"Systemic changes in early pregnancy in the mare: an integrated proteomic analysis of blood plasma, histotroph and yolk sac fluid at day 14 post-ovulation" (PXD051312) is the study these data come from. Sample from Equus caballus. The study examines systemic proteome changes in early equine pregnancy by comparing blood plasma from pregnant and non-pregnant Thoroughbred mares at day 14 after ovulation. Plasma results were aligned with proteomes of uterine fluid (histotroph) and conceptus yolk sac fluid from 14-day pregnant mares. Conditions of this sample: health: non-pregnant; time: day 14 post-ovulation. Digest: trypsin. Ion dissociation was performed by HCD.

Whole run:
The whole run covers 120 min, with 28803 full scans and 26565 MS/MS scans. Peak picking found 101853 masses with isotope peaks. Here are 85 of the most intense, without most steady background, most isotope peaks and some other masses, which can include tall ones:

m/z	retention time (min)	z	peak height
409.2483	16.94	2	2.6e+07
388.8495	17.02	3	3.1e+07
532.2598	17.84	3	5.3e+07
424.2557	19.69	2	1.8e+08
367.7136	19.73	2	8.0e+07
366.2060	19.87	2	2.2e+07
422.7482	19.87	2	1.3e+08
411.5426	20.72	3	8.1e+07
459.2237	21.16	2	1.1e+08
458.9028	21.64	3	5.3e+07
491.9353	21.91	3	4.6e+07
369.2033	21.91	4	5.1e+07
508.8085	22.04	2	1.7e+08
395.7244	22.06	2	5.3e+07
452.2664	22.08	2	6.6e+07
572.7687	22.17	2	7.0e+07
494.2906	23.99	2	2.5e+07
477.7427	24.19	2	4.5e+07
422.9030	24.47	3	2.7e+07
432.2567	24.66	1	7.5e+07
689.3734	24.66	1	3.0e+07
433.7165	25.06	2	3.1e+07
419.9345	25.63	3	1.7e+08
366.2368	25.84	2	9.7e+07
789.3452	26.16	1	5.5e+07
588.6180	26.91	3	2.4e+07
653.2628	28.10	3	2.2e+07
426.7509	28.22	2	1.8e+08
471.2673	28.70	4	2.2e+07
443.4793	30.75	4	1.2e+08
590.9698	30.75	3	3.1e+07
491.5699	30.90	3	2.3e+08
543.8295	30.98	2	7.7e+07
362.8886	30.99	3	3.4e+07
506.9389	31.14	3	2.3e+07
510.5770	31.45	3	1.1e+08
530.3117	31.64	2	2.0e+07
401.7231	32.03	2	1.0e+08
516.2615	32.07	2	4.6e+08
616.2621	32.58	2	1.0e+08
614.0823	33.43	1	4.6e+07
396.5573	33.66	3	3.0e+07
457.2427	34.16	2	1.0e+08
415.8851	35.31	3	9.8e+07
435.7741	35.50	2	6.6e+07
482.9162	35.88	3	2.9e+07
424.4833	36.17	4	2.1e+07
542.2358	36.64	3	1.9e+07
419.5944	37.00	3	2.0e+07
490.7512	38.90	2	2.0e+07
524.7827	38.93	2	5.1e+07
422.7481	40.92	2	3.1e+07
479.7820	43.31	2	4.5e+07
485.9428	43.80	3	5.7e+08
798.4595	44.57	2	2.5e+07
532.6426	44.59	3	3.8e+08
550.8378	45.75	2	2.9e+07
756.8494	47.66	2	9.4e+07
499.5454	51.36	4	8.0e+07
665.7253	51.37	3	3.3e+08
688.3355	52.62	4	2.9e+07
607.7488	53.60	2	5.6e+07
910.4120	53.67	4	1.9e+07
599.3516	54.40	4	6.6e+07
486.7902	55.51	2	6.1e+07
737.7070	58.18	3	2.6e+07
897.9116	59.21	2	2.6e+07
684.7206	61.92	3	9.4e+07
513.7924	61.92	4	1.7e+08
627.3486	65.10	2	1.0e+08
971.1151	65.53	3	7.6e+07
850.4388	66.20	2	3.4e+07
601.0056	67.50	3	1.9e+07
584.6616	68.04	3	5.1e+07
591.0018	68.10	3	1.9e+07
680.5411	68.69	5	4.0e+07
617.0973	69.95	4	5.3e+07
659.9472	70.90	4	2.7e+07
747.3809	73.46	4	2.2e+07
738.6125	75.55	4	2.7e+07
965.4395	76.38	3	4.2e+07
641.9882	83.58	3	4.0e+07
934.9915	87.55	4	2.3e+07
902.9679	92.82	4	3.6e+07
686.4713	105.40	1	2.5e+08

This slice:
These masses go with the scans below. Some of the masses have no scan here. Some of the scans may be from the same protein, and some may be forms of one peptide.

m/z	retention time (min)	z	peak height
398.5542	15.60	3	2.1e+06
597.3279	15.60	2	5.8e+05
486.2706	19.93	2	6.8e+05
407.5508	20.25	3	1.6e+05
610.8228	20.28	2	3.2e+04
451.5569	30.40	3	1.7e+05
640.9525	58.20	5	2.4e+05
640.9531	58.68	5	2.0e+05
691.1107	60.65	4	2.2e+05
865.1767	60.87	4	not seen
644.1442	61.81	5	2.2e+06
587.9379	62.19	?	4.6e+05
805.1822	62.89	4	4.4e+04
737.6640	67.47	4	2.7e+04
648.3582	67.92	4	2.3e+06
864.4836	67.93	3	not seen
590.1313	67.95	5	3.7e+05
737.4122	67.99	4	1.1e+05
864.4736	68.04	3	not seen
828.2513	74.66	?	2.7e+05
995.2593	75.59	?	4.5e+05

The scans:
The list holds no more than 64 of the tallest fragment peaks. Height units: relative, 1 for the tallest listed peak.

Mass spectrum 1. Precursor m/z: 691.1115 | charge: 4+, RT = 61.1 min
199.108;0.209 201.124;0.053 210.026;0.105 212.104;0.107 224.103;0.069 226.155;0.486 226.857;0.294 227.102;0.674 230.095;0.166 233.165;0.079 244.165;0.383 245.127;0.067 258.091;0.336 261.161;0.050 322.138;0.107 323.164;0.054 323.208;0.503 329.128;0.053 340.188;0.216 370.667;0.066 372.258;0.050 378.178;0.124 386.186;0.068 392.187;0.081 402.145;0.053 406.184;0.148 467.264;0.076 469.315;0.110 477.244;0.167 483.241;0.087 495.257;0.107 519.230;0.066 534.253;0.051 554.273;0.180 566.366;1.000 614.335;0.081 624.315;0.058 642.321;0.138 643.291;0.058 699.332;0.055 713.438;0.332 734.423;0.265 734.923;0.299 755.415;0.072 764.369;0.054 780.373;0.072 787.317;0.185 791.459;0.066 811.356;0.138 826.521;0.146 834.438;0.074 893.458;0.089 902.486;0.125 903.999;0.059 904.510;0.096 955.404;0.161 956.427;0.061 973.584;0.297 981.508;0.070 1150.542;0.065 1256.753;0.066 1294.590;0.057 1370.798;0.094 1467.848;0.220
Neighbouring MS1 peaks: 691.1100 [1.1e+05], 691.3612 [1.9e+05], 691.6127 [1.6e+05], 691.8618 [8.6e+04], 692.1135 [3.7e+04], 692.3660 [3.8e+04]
Peptide: GSPC[+57.0215]PKC[+57.0215]PAPELPGGPSVFIFPPKPK
Reliability: 99%
Protein: Immunoglobulin heavy constant mu (IGHM, H9GZQ9)
Fragment matches: y5 = 566.37, internal PPK = 323.21, y2-H2O = 226.16, y2 = 244.17, y6 = 713.44, y14²⁺ M+1 = 734.92, y8 = 973.58, y14²⁺ = 734.42, y14 = 1467.85, internal PEL = 340.19, b7 = 787.32, internal PKC[+57.0215]PA = 554.27, b9 = 955.40, y7 = 826.52, y4 = 469.32, internal PGG = 212.10, internal PGGPSV = 495.26, y13 = 1370.80, internal PC[+57.0215]PK = 483.24, b3-H2O = 224.10, internal C[+57.0215]PK = 386.19, y11 = 1256.75, y17²⁺ = 904.00, b12 = 1294.59, internal C[+57.0215]PA = 329.13, b4 = 402.15, y3 = 372.26

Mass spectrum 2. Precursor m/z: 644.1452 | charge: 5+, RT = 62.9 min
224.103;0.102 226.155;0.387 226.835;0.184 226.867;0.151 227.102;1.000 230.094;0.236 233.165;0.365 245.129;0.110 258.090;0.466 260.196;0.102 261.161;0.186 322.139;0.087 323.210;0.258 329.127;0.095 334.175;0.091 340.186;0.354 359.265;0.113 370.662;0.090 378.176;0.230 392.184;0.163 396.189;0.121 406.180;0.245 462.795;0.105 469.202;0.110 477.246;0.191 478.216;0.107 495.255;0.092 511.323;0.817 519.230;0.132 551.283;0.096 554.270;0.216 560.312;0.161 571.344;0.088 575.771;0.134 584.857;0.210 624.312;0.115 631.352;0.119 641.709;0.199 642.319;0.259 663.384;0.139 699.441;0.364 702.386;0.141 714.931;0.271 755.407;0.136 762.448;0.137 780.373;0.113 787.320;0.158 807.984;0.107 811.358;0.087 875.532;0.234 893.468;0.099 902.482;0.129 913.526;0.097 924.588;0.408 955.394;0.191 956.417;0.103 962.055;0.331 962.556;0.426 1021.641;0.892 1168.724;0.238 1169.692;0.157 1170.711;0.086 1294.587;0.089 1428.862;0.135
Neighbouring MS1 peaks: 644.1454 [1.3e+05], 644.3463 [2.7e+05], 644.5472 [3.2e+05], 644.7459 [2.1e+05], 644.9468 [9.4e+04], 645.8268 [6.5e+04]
Against scan 1, the neutral mass is about 455.27 Da heavier. Recurring here: scan 1's b7 and b12. Shifted by that mass: scan 1's y2 to 699.44 (y6 here), y4 to 924.59 (y8 here), y5 to 1021.64 (y9 here), y6 to 1168.72 (y10 here), y8 to 1428.86 (y12 here).
Peptide: GSPC[+57.0215]PKC[+57.0215]PAPELPGGPSVFIFPPKPKDVLK
Reliability: 90%
Protein: Immunoglobulin heavy constant mu (IGHM, H9GZQ9)
Fragment matches: y9 = 1021.64, y9²⁺ = 511.32, y18²⁺ M+1 = 962.56, y8 = 924.59, y6 = 699.44, internal PEL = 340.19, y18²⁺ = 962.06, y12²⁺ = 714.93, internal PPK = 323.21, y10 = 1168.72, y10²⁺ = 584.86, y18³⁺ = 641.71, b7 = 787.32, internal PPKPKD = 663.38, y12 = 1428.86, internal PGGPS = 396.19, y3 = 359.27, b9-H2O²⁺ = 469.20, y14²⁺ = 807.98, b9²⁺ = 478.22, y8²⁺ = 462.80, b3-H2O = 224.10, y2 = 260.20, y17²⁺ = 913.53, internal PELPGG = 551.28, internal C[+57.0215]PA = 329.13, internal PGGPSV = 495.26, internal SVF = 334.18, b12 = 1294.59, y15³⁺ = 571.34

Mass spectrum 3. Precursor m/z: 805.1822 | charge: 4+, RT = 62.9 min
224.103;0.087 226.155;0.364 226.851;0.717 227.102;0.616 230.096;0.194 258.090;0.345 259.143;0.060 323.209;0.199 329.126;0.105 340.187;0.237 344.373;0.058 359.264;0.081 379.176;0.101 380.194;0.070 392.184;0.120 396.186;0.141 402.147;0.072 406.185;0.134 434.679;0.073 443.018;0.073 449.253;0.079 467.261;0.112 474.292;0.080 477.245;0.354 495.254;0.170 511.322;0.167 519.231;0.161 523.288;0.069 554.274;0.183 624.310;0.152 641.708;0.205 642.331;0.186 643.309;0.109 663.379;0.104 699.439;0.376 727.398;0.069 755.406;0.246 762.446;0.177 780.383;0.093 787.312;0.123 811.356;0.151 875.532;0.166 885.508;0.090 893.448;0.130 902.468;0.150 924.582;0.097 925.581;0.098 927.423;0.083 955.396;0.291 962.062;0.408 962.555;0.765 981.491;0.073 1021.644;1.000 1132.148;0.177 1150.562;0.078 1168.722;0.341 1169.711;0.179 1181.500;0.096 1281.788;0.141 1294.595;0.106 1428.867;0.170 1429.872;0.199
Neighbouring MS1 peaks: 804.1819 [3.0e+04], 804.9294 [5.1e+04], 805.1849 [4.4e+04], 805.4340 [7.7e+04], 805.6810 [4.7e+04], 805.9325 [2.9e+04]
Peptide: GSPC[+57.0215]PKC[+57.0215]PAPELPGGPSVFIFPPKPKDVLK isolated at M+1
Reliability: 90%
Protein: Immunoglobulin heavy constant mu (IGHM, H9GZQ9)
Fragment matches: y9 = 1021.64, y18²⁺ = 962.06, y6 = 699.44, y10 = 1168.72, b9 = 955.40, internal PEL = 340.19, y18³⁺ = 641.71, y12 M+1 = 1429.87, internal PPK = 323.21, internal PKC[+57.0215]PA = 554.27, y12 = 1428.87, internal PGGPSV = 495.25, y9²⁺ = 511.32, y11 = 1281.79, internal PGGPS = 396.19, b7 = 787.31, b12 = 1294.60, internal C[+57.0215]PA = 329.13, internal PPKPKD = 663.38, y8 M+1 = 925.58, y8 = 924.58, b11 = 1181.50, b3-H2O = 224.10, a9 = 927.42, y3 = 359.26, y4 = 474.29, b4 = 402.15

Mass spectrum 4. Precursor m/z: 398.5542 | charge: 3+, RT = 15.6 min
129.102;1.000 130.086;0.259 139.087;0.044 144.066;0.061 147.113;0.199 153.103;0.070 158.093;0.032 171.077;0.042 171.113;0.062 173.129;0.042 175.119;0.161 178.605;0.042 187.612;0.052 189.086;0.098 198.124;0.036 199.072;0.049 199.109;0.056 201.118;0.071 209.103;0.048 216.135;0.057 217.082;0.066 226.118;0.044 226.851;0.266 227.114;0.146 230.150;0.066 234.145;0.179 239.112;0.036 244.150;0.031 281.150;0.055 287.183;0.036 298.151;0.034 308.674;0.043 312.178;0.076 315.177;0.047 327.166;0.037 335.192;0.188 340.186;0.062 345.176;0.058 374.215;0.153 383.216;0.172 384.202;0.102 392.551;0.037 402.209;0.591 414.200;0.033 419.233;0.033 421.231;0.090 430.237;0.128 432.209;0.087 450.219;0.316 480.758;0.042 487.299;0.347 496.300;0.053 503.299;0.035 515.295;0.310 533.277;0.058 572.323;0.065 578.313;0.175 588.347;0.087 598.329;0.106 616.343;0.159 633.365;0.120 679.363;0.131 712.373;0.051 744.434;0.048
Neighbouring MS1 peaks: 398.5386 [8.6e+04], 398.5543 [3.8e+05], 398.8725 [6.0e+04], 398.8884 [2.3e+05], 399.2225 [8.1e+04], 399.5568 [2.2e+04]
Peptide: SRASITKDTSK
Reliability: 99%
Protein: Immunoglobulin heavy constant mu (IGHM, H9GZQ9)
Fragment matches: y1-H2O = 129.10, b4 = 402.21, a5 = 487.30, y4 = 450.22, b5 = 515.30, y1-NH3 = 130.09, y1 = 147.11, y3 = 335.19, y2 = 234.15, y5 = 578.31, b6 = 616.34, a4 = 374.22, b2-NH3 = 227.11, y6 = 679.36, b8²⁺ = 430.24, b6-H2O = 598.33, b4-H2O = 384.20, internal TS = 189.09, b8-H2O²⁺ = 421.23, a6 = 588.35, y4-H2O = 432.21, internal TK = 230.15, internal DT = 217.08, y6²⁺ = 340.19, internal TKD = 345.18, y2-H2O = 216.14, y5-NH3²⁺ = 281.15, internal DT-H2O = 199.07, b7 = 744.43, b3 = 315.18, b6²⁺ = 308.67, internal TS-H2O = 171.08, b9²⁺ = 480.76, precursor-H2O³⁺ = 392.55, internal TKD-H2O = 327.17, a3 = 287.18, b3-NH3 = 298.15, b3²⁺ = 158.09

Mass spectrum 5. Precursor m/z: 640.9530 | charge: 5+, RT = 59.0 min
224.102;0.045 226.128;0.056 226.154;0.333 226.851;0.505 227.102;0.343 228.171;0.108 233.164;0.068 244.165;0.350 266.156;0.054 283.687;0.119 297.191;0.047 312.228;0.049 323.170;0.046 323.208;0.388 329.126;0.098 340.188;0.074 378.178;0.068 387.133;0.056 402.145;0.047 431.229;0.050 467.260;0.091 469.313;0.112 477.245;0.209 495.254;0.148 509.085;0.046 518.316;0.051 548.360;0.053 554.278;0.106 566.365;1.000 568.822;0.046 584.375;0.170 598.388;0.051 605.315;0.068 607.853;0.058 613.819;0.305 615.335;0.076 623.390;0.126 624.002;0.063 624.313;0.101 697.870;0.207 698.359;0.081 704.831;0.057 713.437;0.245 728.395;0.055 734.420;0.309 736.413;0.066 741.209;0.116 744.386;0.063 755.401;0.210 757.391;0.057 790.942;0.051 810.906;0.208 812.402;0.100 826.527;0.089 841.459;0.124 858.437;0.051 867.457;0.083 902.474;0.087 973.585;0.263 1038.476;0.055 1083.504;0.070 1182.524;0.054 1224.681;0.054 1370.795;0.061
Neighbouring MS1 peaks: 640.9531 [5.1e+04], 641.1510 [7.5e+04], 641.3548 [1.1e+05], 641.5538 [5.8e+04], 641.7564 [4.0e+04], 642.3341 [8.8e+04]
Against scan 1, this peptide measures about 439.31 Da heavier. Recurring here: scan 1's y2, y4, y5, y6, y8 and y14²⁺. Moved by the same mass: that scan's b4 to 841.46 (b8 here).
Peptide: IVVKGSPC[+57.0215]PKC[+57.0215]PAPELPGGPSVFIFPPKPK
Reliability: 90%
Protein: Immunoglobulin heavy constant mu (IGHM, H9GZQ9)
Fragment matches: y5 = 566.37, internal PPK = 323.21, y2 = 244.17, internal PE = 227.10, y2-H2O = 226.15, y14²⁺ = 734.42, b11²⁺ = 613.82, y8 = 973.59, y6 = 713.44, b13²⁺ = 697.87, b6 = 584.38, internal PGGPSV = 495.25, b8 = 841.46, y5²⁺ = 283.69, y4 = 469.31, internal VK = 228.17, internal PKC[+57.0215]PA = 554.28, internal C[+57.0215]PA = 329.13, b16²⁺ = 867.46, internal PEL = 340.19, b11-NH3²⁺ = 605.32, internal PSVF = 431.23, b3 = 312.23, internal GSPC[+57.0215] = 402.15

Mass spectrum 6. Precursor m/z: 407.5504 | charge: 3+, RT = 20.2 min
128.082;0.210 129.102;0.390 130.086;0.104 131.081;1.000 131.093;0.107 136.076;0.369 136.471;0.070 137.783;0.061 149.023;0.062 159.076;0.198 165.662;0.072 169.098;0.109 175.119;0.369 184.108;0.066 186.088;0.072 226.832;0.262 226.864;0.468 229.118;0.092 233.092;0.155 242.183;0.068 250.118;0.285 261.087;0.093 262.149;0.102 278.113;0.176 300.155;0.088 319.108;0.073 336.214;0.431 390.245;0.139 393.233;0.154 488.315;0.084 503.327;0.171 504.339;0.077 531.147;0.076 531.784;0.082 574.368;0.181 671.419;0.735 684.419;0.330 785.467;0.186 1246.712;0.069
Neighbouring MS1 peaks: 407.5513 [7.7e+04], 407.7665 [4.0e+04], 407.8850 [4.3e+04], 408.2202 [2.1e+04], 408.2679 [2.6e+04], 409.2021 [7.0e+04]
Peptide: SANYNPALKSR
Reliability: 99%
Protein: Immunoglobulin heavy constant mu (IGHM, H9GZQ9)
Fragment matches: a2 = 131.08, y6 = 671.42, y6²⁺ = 336.21, Imm-Y = 136.08, y1 = 175.12, internal NY-CO = 250.12, b2 = 159.08, y7 = 785.47, y5 = 574.37, internal NY = 278.11, y4 = 503.33, y7²⁺ = 393.23, y3 = 390.25, internal PA = 169.10, y2 = 262.15, y9²⁺ = 531.78, internal AN = 186.09, internal LK = 242.18

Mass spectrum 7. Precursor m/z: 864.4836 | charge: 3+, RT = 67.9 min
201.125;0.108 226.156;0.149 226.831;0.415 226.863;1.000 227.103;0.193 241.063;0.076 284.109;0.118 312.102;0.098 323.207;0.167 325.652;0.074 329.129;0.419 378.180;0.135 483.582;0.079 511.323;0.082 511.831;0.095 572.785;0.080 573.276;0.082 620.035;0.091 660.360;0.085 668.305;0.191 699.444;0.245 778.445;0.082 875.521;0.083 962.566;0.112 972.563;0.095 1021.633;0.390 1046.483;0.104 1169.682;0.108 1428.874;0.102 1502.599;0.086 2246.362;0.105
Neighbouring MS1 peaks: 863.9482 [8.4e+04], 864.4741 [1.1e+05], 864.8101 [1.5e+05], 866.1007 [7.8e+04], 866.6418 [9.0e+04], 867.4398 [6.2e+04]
Peptide: C[+57.0215]PAPELPGGPSVFIFPPKPKDVLK isolated at M+1
Reliability: 60%
Protein: Immunoglobulin heavy constant mu (IGHM, H9GZQ9), if the peptide is right
Fragment matches: b3 = 329.13, y9 = 1021.63, y6 = 699.44, b6 = 668.31, internal PPK = 323.21, y12 = 1428.87, y22³⁺ = 778.45, y9²⁺ = 511.32

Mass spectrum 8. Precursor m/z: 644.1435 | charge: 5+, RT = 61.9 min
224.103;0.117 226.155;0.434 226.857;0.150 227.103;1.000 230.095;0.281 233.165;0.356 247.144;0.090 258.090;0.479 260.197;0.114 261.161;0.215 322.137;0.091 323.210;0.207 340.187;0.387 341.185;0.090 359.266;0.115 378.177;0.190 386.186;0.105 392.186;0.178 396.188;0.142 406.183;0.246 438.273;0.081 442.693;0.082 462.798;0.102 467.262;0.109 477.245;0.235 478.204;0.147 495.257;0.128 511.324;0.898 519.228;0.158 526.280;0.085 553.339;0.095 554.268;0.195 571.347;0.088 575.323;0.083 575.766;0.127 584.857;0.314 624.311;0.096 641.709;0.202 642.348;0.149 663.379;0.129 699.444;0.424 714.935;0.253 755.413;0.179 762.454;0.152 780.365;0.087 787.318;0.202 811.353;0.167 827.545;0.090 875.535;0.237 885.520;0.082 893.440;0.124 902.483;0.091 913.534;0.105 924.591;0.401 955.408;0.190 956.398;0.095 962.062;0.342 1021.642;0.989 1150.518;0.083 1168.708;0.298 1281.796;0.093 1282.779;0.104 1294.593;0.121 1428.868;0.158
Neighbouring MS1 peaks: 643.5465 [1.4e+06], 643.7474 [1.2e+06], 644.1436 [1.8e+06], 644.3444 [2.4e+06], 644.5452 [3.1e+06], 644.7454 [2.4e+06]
Same precursor as scan 2. Recurring here: that scan's y10, y10²⁺, y12, y12²⁺, y15³⁺, y17²⁺, y18²⁺ and y18³⁺.
Peptide: GSPC[+57.0215]PKC[+57.0215]PAPELPGGPSVFIFPPKPKDVLK
Reliability: 99%
Protein: Immunoglobulin heavy constant mu (IGHM, H9GZQ9)
Fragment matches: internal PE = 227.10, y9 = 1021.64, y9²⁺ = 511.32, internal PC[+57.0215] = 258.09, internal PK = 226.16, y6 = 699.44, y8 = 924.59, internal PEL = 340.19, internal FI-CO = 233.17, y18²⁺ = 962.06, y10²⁺ = 584.86, y10 = 1168.71, internal PC[+57.0215]-CO = 230.10, y12²⁺ = 714.94, internal FI = 261.16, internal PPK = 323.21, y18³⁺ = 641.71, b7 = 787.32, b9 = 955.41, y12 = 1428.87, b9²⁺ = 478.20, internal PGGPS = 396.19, internal PPKPKD = 663.38, internal PGGPSV = 495.26, b12 = 1294.59, b3-H2O = 224.10, y3 = 359.27, y2 = 260.20, internal C[+57.0215]PK = 386.19, y17²⁺ = 913.53, y8²⁺ = 462.80, internal PKDVL = 553.34, y11 = 1281.80, internal PKD = 341.19, internal VF = 247.14, y7 = 827.55, y15³⁺ = 571.35, b8²⁺ = 442.69

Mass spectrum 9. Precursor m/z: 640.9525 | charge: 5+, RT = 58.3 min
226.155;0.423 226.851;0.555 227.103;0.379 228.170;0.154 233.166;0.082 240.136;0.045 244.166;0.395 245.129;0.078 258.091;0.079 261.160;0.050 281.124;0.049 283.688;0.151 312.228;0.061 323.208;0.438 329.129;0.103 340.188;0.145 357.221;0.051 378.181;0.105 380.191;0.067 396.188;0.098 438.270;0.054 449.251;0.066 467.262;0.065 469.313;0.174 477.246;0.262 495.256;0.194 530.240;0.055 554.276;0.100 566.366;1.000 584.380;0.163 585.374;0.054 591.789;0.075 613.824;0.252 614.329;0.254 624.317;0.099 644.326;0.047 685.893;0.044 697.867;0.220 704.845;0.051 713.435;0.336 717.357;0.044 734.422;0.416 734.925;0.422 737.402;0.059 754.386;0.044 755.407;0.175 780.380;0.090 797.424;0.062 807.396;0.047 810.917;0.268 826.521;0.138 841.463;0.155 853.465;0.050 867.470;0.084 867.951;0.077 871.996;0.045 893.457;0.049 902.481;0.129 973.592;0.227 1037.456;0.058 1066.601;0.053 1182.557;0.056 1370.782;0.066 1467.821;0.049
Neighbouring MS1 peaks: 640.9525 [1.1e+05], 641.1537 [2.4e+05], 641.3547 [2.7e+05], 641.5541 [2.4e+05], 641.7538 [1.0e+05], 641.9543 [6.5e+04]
Same precursor as scan 5. Recurring here: scan 5's b13²⁺, y2, y4, y5, y5²⁺, y6, y8 and y14²⁺.
Peptide: IVVKGSPC[+57.0215]PKC[+57.0215]PAPELPGGPSVFIFPPKPK
Reliability: 99%
Protein: Immunoglobulin heavy constant mu (IGHM, H9GZQ9)
Fragment matches: y5 = 566.37, internal PPK = 323.21, y2-H2O = 226.16, y14²⁺ M+1 = 734.93, y14²⁺ = 734.42, y2 = 244.17, internal PE = 227.10, y6 = 713.44, b15²⁺ = 810.92, b11²⁺ M+1 = 614.33, b11²⁺ = 613.82, y8 = 973.59, b13²⁺ = 697.87, internal PGGPSV = 495.26, y4 = 469.31, b6 = 584.38, b8 = 841.46, internal VK = 228.17, y5²⁺ = 283.69, internal PEL = 340.19, y7 = 826.52, internal C[+57.0215]PA = 329.13, internal PKC[+57.0215]PA = 554.28, internal PGGPS = 396.19, internal FI-CO = 233.17, internal PC[+57.0215] = 258.09, internal FP = 245.13, y13 = 1370.78, b3 = 312.23, b10 = 1066.60, y6²⁺ = 357.22, internal FI = 261.16, y14 = 1467.82, y13²⁺ = 685.89

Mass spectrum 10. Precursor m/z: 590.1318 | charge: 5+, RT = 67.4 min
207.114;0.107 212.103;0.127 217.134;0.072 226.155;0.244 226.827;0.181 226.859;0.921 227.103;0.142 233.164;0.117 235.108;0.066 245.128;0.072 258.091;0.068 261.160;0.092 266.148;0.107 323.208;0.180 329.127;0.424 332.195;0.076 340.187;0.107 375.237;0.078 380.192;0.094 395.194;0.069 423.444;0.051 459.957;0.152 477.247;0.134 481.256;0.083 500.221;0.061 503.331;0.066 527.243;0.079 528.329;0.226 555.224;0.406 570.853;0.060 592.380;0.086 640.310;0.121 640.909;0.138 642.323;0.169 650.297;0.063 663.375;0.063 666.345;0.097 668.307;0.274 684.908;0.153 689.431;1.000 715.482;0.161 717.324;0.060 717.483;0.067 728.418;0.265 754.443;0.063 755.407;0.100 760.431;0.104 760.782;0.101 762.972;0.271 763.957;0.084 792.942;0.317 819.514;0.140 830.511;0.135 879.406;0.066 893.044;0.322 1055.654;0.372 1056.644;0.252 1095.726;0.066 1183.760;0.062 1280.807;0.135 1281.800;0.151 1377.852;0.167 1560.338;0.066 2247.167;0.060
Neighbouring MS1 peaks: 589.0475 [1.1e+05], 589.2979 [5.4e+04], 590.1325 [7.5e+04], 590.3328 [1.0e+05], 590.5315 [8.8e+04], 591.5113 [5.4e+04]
Peptide: C[+57.0215]PAPELPGGPSVFIFPPKPKDVLKISR
Reliability: 99%
Protein: Immunoglobulin heavy constant mu (IGHM, H9GZQ9)
Fragment matches: y12²⁺ = 689.43, b3 = 329.13, b5 = 555.22, y9 = 1055.65, y15²⁺ = 893.04, b6 = 668.31, y13²⁺ = 762.97, internal PK = 226.16, y9²⁺ = 528.33, internal PPK = 323.21, y12 = 1377.85, y6 = 715.48, y12³⁺ = 459.96, y11 M+1 = 1281.80, internal PE = 227.10, y14²⁺ = 819.51, y11²⁺ = 640.91, y11 = 1280.81, y7 = 830.51, internal PGG = 212.10, a6 = 640.31, internal FI-CO = 233.16, internal PEL = 340.19, internal PAP = 266.15, internal FI = 261.16, y10²⁺ = 592.38, y3 = 375.24, y2-NH3 = 245.13, internal PAPE = 395.19, b2 = 258.09, b9 = 879.41, y4 = 503.33, y13-NH3²⁺ = 754.44, b6-H2O = 650.30, y10 = 1183.76

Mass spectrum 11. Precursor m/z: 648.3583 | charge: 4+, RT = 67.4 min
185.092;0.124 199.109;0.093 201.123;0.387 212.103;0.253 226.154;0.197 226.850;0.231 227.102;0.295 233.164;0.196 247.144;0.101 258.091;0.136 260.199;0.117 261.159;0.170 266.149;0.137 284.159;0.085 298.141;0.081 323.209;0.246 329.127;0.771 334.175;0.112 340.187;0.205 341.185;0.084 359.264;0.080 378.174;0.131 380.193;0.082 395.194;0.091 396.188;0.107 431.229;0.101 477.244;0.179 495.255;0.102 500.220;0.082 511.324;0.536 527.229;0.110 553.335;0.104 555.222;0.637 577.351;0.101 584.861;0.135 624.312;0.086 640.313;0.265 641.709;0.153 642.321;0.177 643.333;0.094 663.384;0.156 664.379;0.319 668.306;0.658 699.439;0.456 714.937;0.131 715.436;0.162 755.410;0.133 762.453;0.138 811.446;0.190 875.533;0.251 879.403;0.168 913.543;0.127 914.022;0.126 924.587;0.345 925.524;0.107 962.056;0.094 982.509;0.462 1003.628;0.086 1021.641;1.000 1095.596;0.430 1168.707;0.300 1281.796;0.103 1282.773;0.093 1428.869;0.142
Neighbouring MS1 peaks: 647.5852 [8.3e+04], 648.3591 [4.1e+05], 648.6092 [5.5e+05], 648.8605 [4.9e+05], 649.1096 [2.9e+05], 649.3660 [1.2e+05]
Compared with scan 10, the neutral mass is about 356.22 Da lighter. Shared peaks include scan 10's b2, b3, b5, b6 and b9. Shifted by that mass, divided by the ion's charge: scan 10's y6 to 359.26 (y3 here), y9 to 699.44 (y6 here), y11 to 924.59 (y8 here), y12 to 1021.64 (y9 here), y12²⁺ to 511.32 (y9²⁺ here).
Peptide: C[+57.0215]PAPELPGGPSVFIFPPKPKDVLK
Reliability: 99%
Protein: Immunoglobulin heavy constant mu (IGHM, H9GZQ9)
Fragment matches: y9 = 1021.64, b3 = 329.13, b6 = 668.31, b5 = 555.22, y9²⁺ = 511.32, y6 = 699.44, y8 = 924.59, y10 = 1168.71, internal PE = 227.10, a6 = 640.31, internal PGG = 212.10, internal PPK = 323.21, internal PEL = 340.19, internal PK = 226.15, internal FI-CO = 233.16, internal FI = 261.16, b9 = 879.40, y12²⁺ M+1 = 715.44, internal PPKPKD = 663.38, y18³⁺ = 641.71, y12 = 1428.87, internal PAP = 266.15, b2 = 258.09, y10²⁺ = 584.86, y12²⁺ = 714.94, y17²⁺ = 913.54, internal PS = 185.09, y2 = 260.20, internal SVF = 334.18, a5 = 527.23, internal PGGPS = 396.19, internal PKDVL = 553.34, y11 = 1281.80, internal PGGPSV = 495.26, internal VF = 247.14, internal PSVF = 431.23, y18²⁺ = 962.06, internal PE-CO = 199.11, internal PAPE = 395.19, y9-H2O = 1003.63, internal PSV = 284.16, internal APE = 298.14, y3 = 359.26

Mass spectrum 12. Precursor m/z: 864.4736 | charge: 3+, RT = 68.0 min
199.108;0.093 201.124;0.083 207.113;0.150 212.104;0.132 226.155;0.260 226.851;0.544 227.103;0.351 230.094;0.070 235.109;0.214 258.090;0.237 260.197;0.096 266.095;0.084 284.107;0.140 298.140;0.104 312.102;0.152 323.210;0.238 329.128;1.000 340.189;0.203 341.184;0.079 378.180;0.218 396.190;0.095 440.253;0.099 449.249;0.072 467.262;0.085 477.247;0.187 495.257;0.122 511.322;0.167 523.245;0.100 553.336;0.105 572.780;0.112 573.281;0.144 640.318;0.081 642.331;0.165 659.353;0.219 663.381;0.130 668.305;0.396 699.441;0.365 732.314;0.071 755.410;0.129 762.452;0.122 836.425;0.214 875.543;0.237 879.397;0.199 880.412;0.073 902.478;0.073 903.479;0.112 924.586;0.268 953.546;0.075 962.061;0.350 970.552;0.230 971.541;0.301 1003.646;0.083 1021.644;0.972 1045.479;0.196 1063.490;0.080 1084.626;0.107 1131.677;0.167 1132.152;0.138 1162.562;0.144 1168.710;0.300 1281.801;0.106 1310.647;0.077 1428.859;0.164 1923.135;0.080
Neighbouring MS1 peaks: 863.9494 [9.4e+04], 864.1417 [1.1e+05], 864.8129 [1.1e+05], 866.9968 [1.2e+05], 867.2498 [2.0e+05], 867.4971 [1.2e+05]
Peptide: C[+57.0215]PAPELPGGPSVFIFPPKPKDVLK isolated at M+1
Reliability: 99%
Protein: Immunoglobulin heavy constant mu (IGHM, H9GZQ9)
Fragment matches: b3 = 329.13, y9 = 1021.64, b6 = 668.31, y6 = 699.44, internal PE = 227.10, y18²⁺ = 962.06, y10 = 1168.71, y8 = 924.59, internal PK = 226.16, internal PPK = 323.21, b2 = 258.09, internal PEL = 340.19, b9 = 879.40, b11-H2O = 1045.48, y9²⁺ = 511.32, y12 = 1428.86, b12 = 1162.56, internal PGG = 212.10, internal PPKPKD = 663.38, internal PGGPSV = 495.26, y11 = 1281.80, internal PKDVL = 553.34, internal APE = 298.14, internal PKDV = 440.25, y2 = 260.20, internal PGGPS = 396.19, internal PE-CO = 199.11, y9-H2O = 1003.65, y18 = 1923.14, b11 = 1063.49, internal PKD = 341.18, y18-NH3²⁺ = 953.55, a2 = 230.09

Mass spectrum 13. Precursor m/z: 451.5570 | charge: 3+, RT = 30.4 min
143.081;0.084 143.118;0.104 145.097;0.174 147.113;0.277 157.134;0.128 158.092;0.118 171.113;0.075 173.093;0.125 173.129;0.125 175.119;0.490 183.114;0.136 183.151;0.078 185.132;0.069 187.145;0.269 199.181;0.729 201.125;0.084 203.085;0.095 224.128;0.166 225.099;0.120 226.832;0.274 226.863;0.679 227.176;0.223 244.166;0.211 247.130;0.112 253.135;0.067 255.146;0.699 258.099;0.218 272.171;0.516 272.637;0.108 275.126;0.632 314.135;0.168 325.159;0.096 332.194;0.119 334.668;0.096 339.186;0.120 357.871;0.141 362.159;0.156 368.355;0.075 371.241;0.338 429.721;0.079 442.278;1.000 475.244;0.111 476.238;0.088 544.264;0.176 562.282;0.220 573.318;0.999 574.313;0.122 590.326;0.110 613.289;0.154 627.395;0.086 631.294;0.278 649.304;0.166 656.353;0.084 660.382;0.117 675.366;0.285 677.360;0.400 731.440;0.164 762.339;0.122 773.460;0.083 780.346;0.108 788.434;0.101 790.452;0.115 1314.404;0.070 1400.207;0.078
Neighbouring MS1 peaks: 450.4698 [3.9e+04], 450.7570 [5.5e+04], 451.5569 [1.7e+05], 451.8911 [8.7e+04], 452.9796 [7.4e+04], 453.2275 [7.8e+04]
Peptide: HHSLSSMMAVPR
Reliability: 99%
Protein: Immunoglobulin heavy constant mu (IGHM, H9GZQ9)
Fragment matches: y4 = 442.28, y5 = 573.32, y2-NH3 = 255.15, b2 = 275.13, y2 = 272.17, y1 = 175.12, y3 = 371.24, b6-H2O = 631.29, b5 = 562.28, b5-H2O = 544.26, b6 = 649.30, b3 = 362.16, internal SL-H2O = 183.11, internal SL-CO = 173.13, b7-H2O = 762.34, internal HS = 225.10, y1-NH3 = 158.09, a2 = 247.13, b4 = 475.24, b7 = 780.35, b5-H2O²⁺ = 272.64, internal AV-CO = 143.12, b6²⁺ = 325.16, internal MA = 203.09, internal SL = 201.13, internal AV = 171.11

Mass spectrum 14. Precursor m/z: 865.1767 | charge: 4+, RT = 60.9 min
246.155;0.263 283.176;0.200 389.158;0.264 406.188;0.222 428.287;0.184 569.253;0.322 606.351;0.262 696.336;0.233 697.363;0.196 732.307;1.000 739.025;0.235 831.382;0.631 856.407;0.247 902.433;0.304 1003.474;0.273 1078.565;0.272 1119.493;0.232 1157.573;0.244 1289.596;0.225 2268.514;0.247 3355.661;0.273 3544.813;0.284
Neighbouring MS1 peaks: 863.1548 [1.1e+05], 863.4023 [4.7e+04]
Peptide: ASITKDTSKSQVYLTLN[+0.9840]SLTGEDTAVYYC[+57.0215]AR isolated at M+1
Reliability: 45%
Lower-ranked matches: ASITKDTSKSQ[+0.9840]VYLTLNSLTGEDTAVYYC[+57.0215]AR isolated at M+1 (prob. 10%)
Protein: Immunoglobulin heavy constant mu (IGHM, H9GZQ9), if the peptide is right
Fragment matches for the leading candidate: y5 = 732.31, y6 = 831.38, y4 = 569.25, y7 = 902.43, y8 = 1003.47, y3-NH3 = 389.16, y2 = 246.16, y3 = 406.19

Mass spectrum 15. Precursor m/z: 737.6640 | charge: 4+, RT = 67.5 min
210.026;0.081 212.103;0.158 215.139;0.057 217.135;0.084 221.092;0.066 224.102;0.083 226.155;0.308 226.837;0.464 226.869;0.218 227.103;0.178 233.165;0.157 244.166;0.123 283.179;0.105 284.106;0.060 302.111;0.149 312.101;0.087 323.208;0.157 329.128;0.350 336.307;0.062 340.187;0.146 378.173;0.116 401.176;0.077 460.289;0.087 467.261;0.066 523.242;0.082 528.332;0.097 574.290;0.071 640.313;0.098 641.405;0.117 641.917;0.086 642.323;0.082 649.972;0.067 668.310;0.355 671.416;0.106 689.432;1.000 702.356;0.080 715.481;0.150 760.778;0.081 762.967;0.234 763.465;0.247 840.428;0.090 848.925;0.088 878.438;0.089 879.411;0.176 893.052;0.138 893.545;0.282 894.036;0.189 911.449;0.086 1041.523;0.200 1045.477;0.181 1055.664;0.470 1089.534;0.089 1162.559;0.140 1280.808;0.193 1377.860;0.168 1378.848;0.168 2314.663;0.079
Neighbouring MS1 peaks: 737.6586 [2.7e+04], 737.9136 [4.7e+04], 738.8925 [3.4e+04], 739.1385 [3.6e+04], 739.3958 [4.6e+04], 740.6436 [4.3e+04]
Peptide: C[+57.0215]PAPELPGGPSVFIFPPKPKDVLKISR isolated at M+1
Reliability: 90%
Protein: Immunoglobulin heavy constant mu (IGHM, H9GZQ9)
Fragment matches: y12²⁺ = 689.43, y9 = 1055.66, b6 = 668.31, b3 = 329.13, y13²⁺ M+1 = 763.47, y13²⁺ = 762.97, y11 = 1280.81, b11-H2O = 1045.48, b9 = 879.41, y12 = 1377.86, internal PGG = 212.10, internal PPK = 323.21, y6 = 715.48, internal PEL = 340.19, b12 = 1162.56, y15²⁺ = 893.05, a6 = 640.31, y9²⁺ = 528.33

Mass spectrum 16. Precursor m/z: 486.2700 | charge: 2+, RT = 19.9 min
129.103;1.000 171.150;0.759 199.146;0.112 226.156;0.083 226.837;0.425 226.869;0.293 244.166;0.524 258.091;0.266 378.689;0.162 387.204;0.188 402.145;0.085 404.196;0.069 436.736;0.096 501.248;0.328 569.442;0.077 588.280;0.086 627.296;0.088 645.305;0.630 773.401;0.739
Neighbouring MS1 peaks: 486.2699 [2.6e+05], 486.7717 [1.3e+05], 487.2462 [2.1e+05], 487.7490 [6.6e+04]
Peptide: VVKGSPC[+57.0215]PK
Reliability: 99%
Protein: Immunoglobulin heavy constant mu (IGHM, H9GZQ9)
Fragment matches: y1-H2O = 129.10, a2 = 171.15, y7 = 773.40, y6 = 645.31, y2 = 244.17, y4 = 501.25, internal PC[+57.0215] = 258.09, y7²⁺ = 387.20, y7-NH3²⁺ = 378.69, b2 = 199.15, y8²⁺ = 436.74, y6-H2O = 627.30, y5 = 588.28, internal GSPC[+57.0215] = 402.15, y2-H2O = 226.16, y3 = 404.20

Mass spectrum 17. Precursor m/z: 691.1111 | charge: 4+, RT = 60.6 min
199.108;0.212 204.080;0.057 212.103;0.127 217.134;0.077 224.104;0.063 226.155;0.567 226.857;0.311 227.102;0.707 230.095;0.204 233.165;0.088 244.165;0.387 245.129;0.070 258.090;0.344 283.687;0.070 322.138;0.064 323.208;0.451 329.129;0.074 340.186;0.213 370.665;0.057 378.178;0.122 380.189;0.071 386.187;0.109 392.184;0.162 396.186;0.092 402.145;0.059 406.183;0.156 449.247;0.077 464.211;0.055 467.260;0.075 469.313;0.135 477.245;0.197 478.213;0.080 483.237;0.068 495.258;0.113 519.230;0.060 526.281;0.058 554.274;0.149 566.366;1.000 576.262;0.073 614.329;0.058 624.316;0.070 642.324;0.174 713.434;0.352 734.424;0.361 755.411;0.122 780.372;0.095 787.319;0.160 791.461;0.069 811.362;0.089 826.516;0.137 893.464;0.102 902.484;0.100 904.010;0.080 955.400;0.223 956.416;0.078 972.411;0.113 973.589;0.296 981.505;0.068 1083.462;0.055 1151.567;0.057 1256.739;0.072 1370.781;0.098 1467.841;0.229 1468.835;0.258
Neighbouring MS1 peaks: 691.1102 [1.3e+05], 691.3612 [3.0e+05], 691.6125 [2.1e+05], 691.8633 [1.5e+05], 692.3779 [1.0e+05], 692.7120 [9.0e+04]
The same precursor as scan 1. Shared peaks include scan 1's y6, y7, y8, y11, y13, y14, y14²⁺ and y17²⁺.
Peptide: GSPC[+57.0215]PKC[+57.0215]PAPELPGGPSVFIFPPKPK
Reliability: 90%
Protein: Immunoglobulin heavy constant mu (IGHM, H9GZQ9)
Fragment matches: y5 = 566.37, y2-H2O = 226.16, internal PPK = 323.21, y2 = 244.17, y14²⁺ = 734.42, y6 = 713.43, y8 = 973.59, y14 M+1 = 1468.84, y14 = 1467.84, b9 = 955.40, internal PEL = 340.19, b7 = 787.32, internal PKC[+57.0215]PA = 554.27, y7 = 826.52, y4 = 469.31, internal PGG = 212.10, internal PGGPSV = 495.26, internal C[+57.0215]PK = 386.19, y13 = 1370.78, internal PGGPS = 396.19, b9²⁺ = 478.21, y17²⁺ = 904.01, internal C[+57.0215]PA = 329.13, y11 = 1256.74, y5²⁺ = 283.69, internal PC[+57.0215]PK = 483.24, b3-H2O = 224.10, b4 = 402.15

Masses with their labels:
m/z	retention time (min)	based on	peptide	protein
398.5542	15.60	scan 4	SRASITKDTSK	IGHM
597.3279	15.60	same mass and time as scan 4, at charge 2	SRASITKDTSK	IGHM
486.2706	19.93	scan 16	VVKGSPC[+57.0215]PK	IGHM
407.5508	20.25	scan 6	SANYNPALKSR	IGHM
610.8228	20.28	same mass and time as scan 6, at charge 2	SANYNPALKSR	IGHM
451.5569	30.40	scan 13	HHSLSSMMAVPR	IGHM
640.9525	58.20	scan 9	IVVKGSPC[+57.0215]PKC[+57.0215]PAPELPGGPSVFIFPPKPK	IGHM
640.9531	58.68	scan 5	IVVKGSPC[+57.0215]PKC[+57.0215]PAPELPGGPSVFIFPPKPK	IGHM
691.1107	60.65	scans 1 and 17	GSPC[+57.0215]PKC[+57.0215]PAPELPGGPSVFIFPPKPK	IGHM
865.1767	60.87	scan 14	ASITKDTSKSQVYLTLN[+0.9840]SLTGEDTAVYYC[+57.0215]AR isolated at M+1 (only a guess)	IGHM, if the peptide is right
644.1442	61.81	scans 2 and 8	GSPC[+57.0215]PKC[+57.0215]PAPELPGGPSVFIFPPKPKDVLK	IGHM
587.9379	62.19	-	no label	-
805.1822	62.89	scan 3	GSPC[+57.0215]PKC[+57.0215]PAPELPGGPSVFIFPPKPKDVLK isolated at M+1	IGHM
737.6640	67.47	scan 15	C[+57.0215]PAPELPGGPSVFIFPPKPKDVLKISR isolated at M+1	IGHM
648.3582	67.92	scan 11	C[+57.0215]PAPELPGGPSVFIFPPKPKDVLK	IGHM
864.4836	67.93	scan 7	C[+57.0215]PAPELPGGPSVFIFPPKPKDVLK isolated at M+1 (uncertain)	IGHM, if the peptide is right
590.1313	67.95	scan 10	C[+57.0215]PAPELPGGPSVFIFPPKPKDVLKISR	IGHM
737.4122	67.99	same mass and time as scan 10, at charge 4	C[+57.0215]PAPELPGGPSVFIFPPKPKDVLKISR	IGHM
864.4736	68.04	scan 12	C[+57.0215]PAPELPGGPSVFIFPPKPKDVLK isolated at M+1	IGHM
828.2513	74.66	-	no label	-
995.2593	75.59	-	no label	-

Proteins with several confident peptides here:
- Scans 1, 2, 3, 4, 5, 6, 8, 9, 10, 11, 12, 13, 15, 16 and 17: 9 peptides of Immunoglobulin heavy constant mu (IGHM, H9GZQ9). These scans cover residues 75-94, 191-202 and 226-262 of its 525 residues. Scans 7 and 14 may belong here too.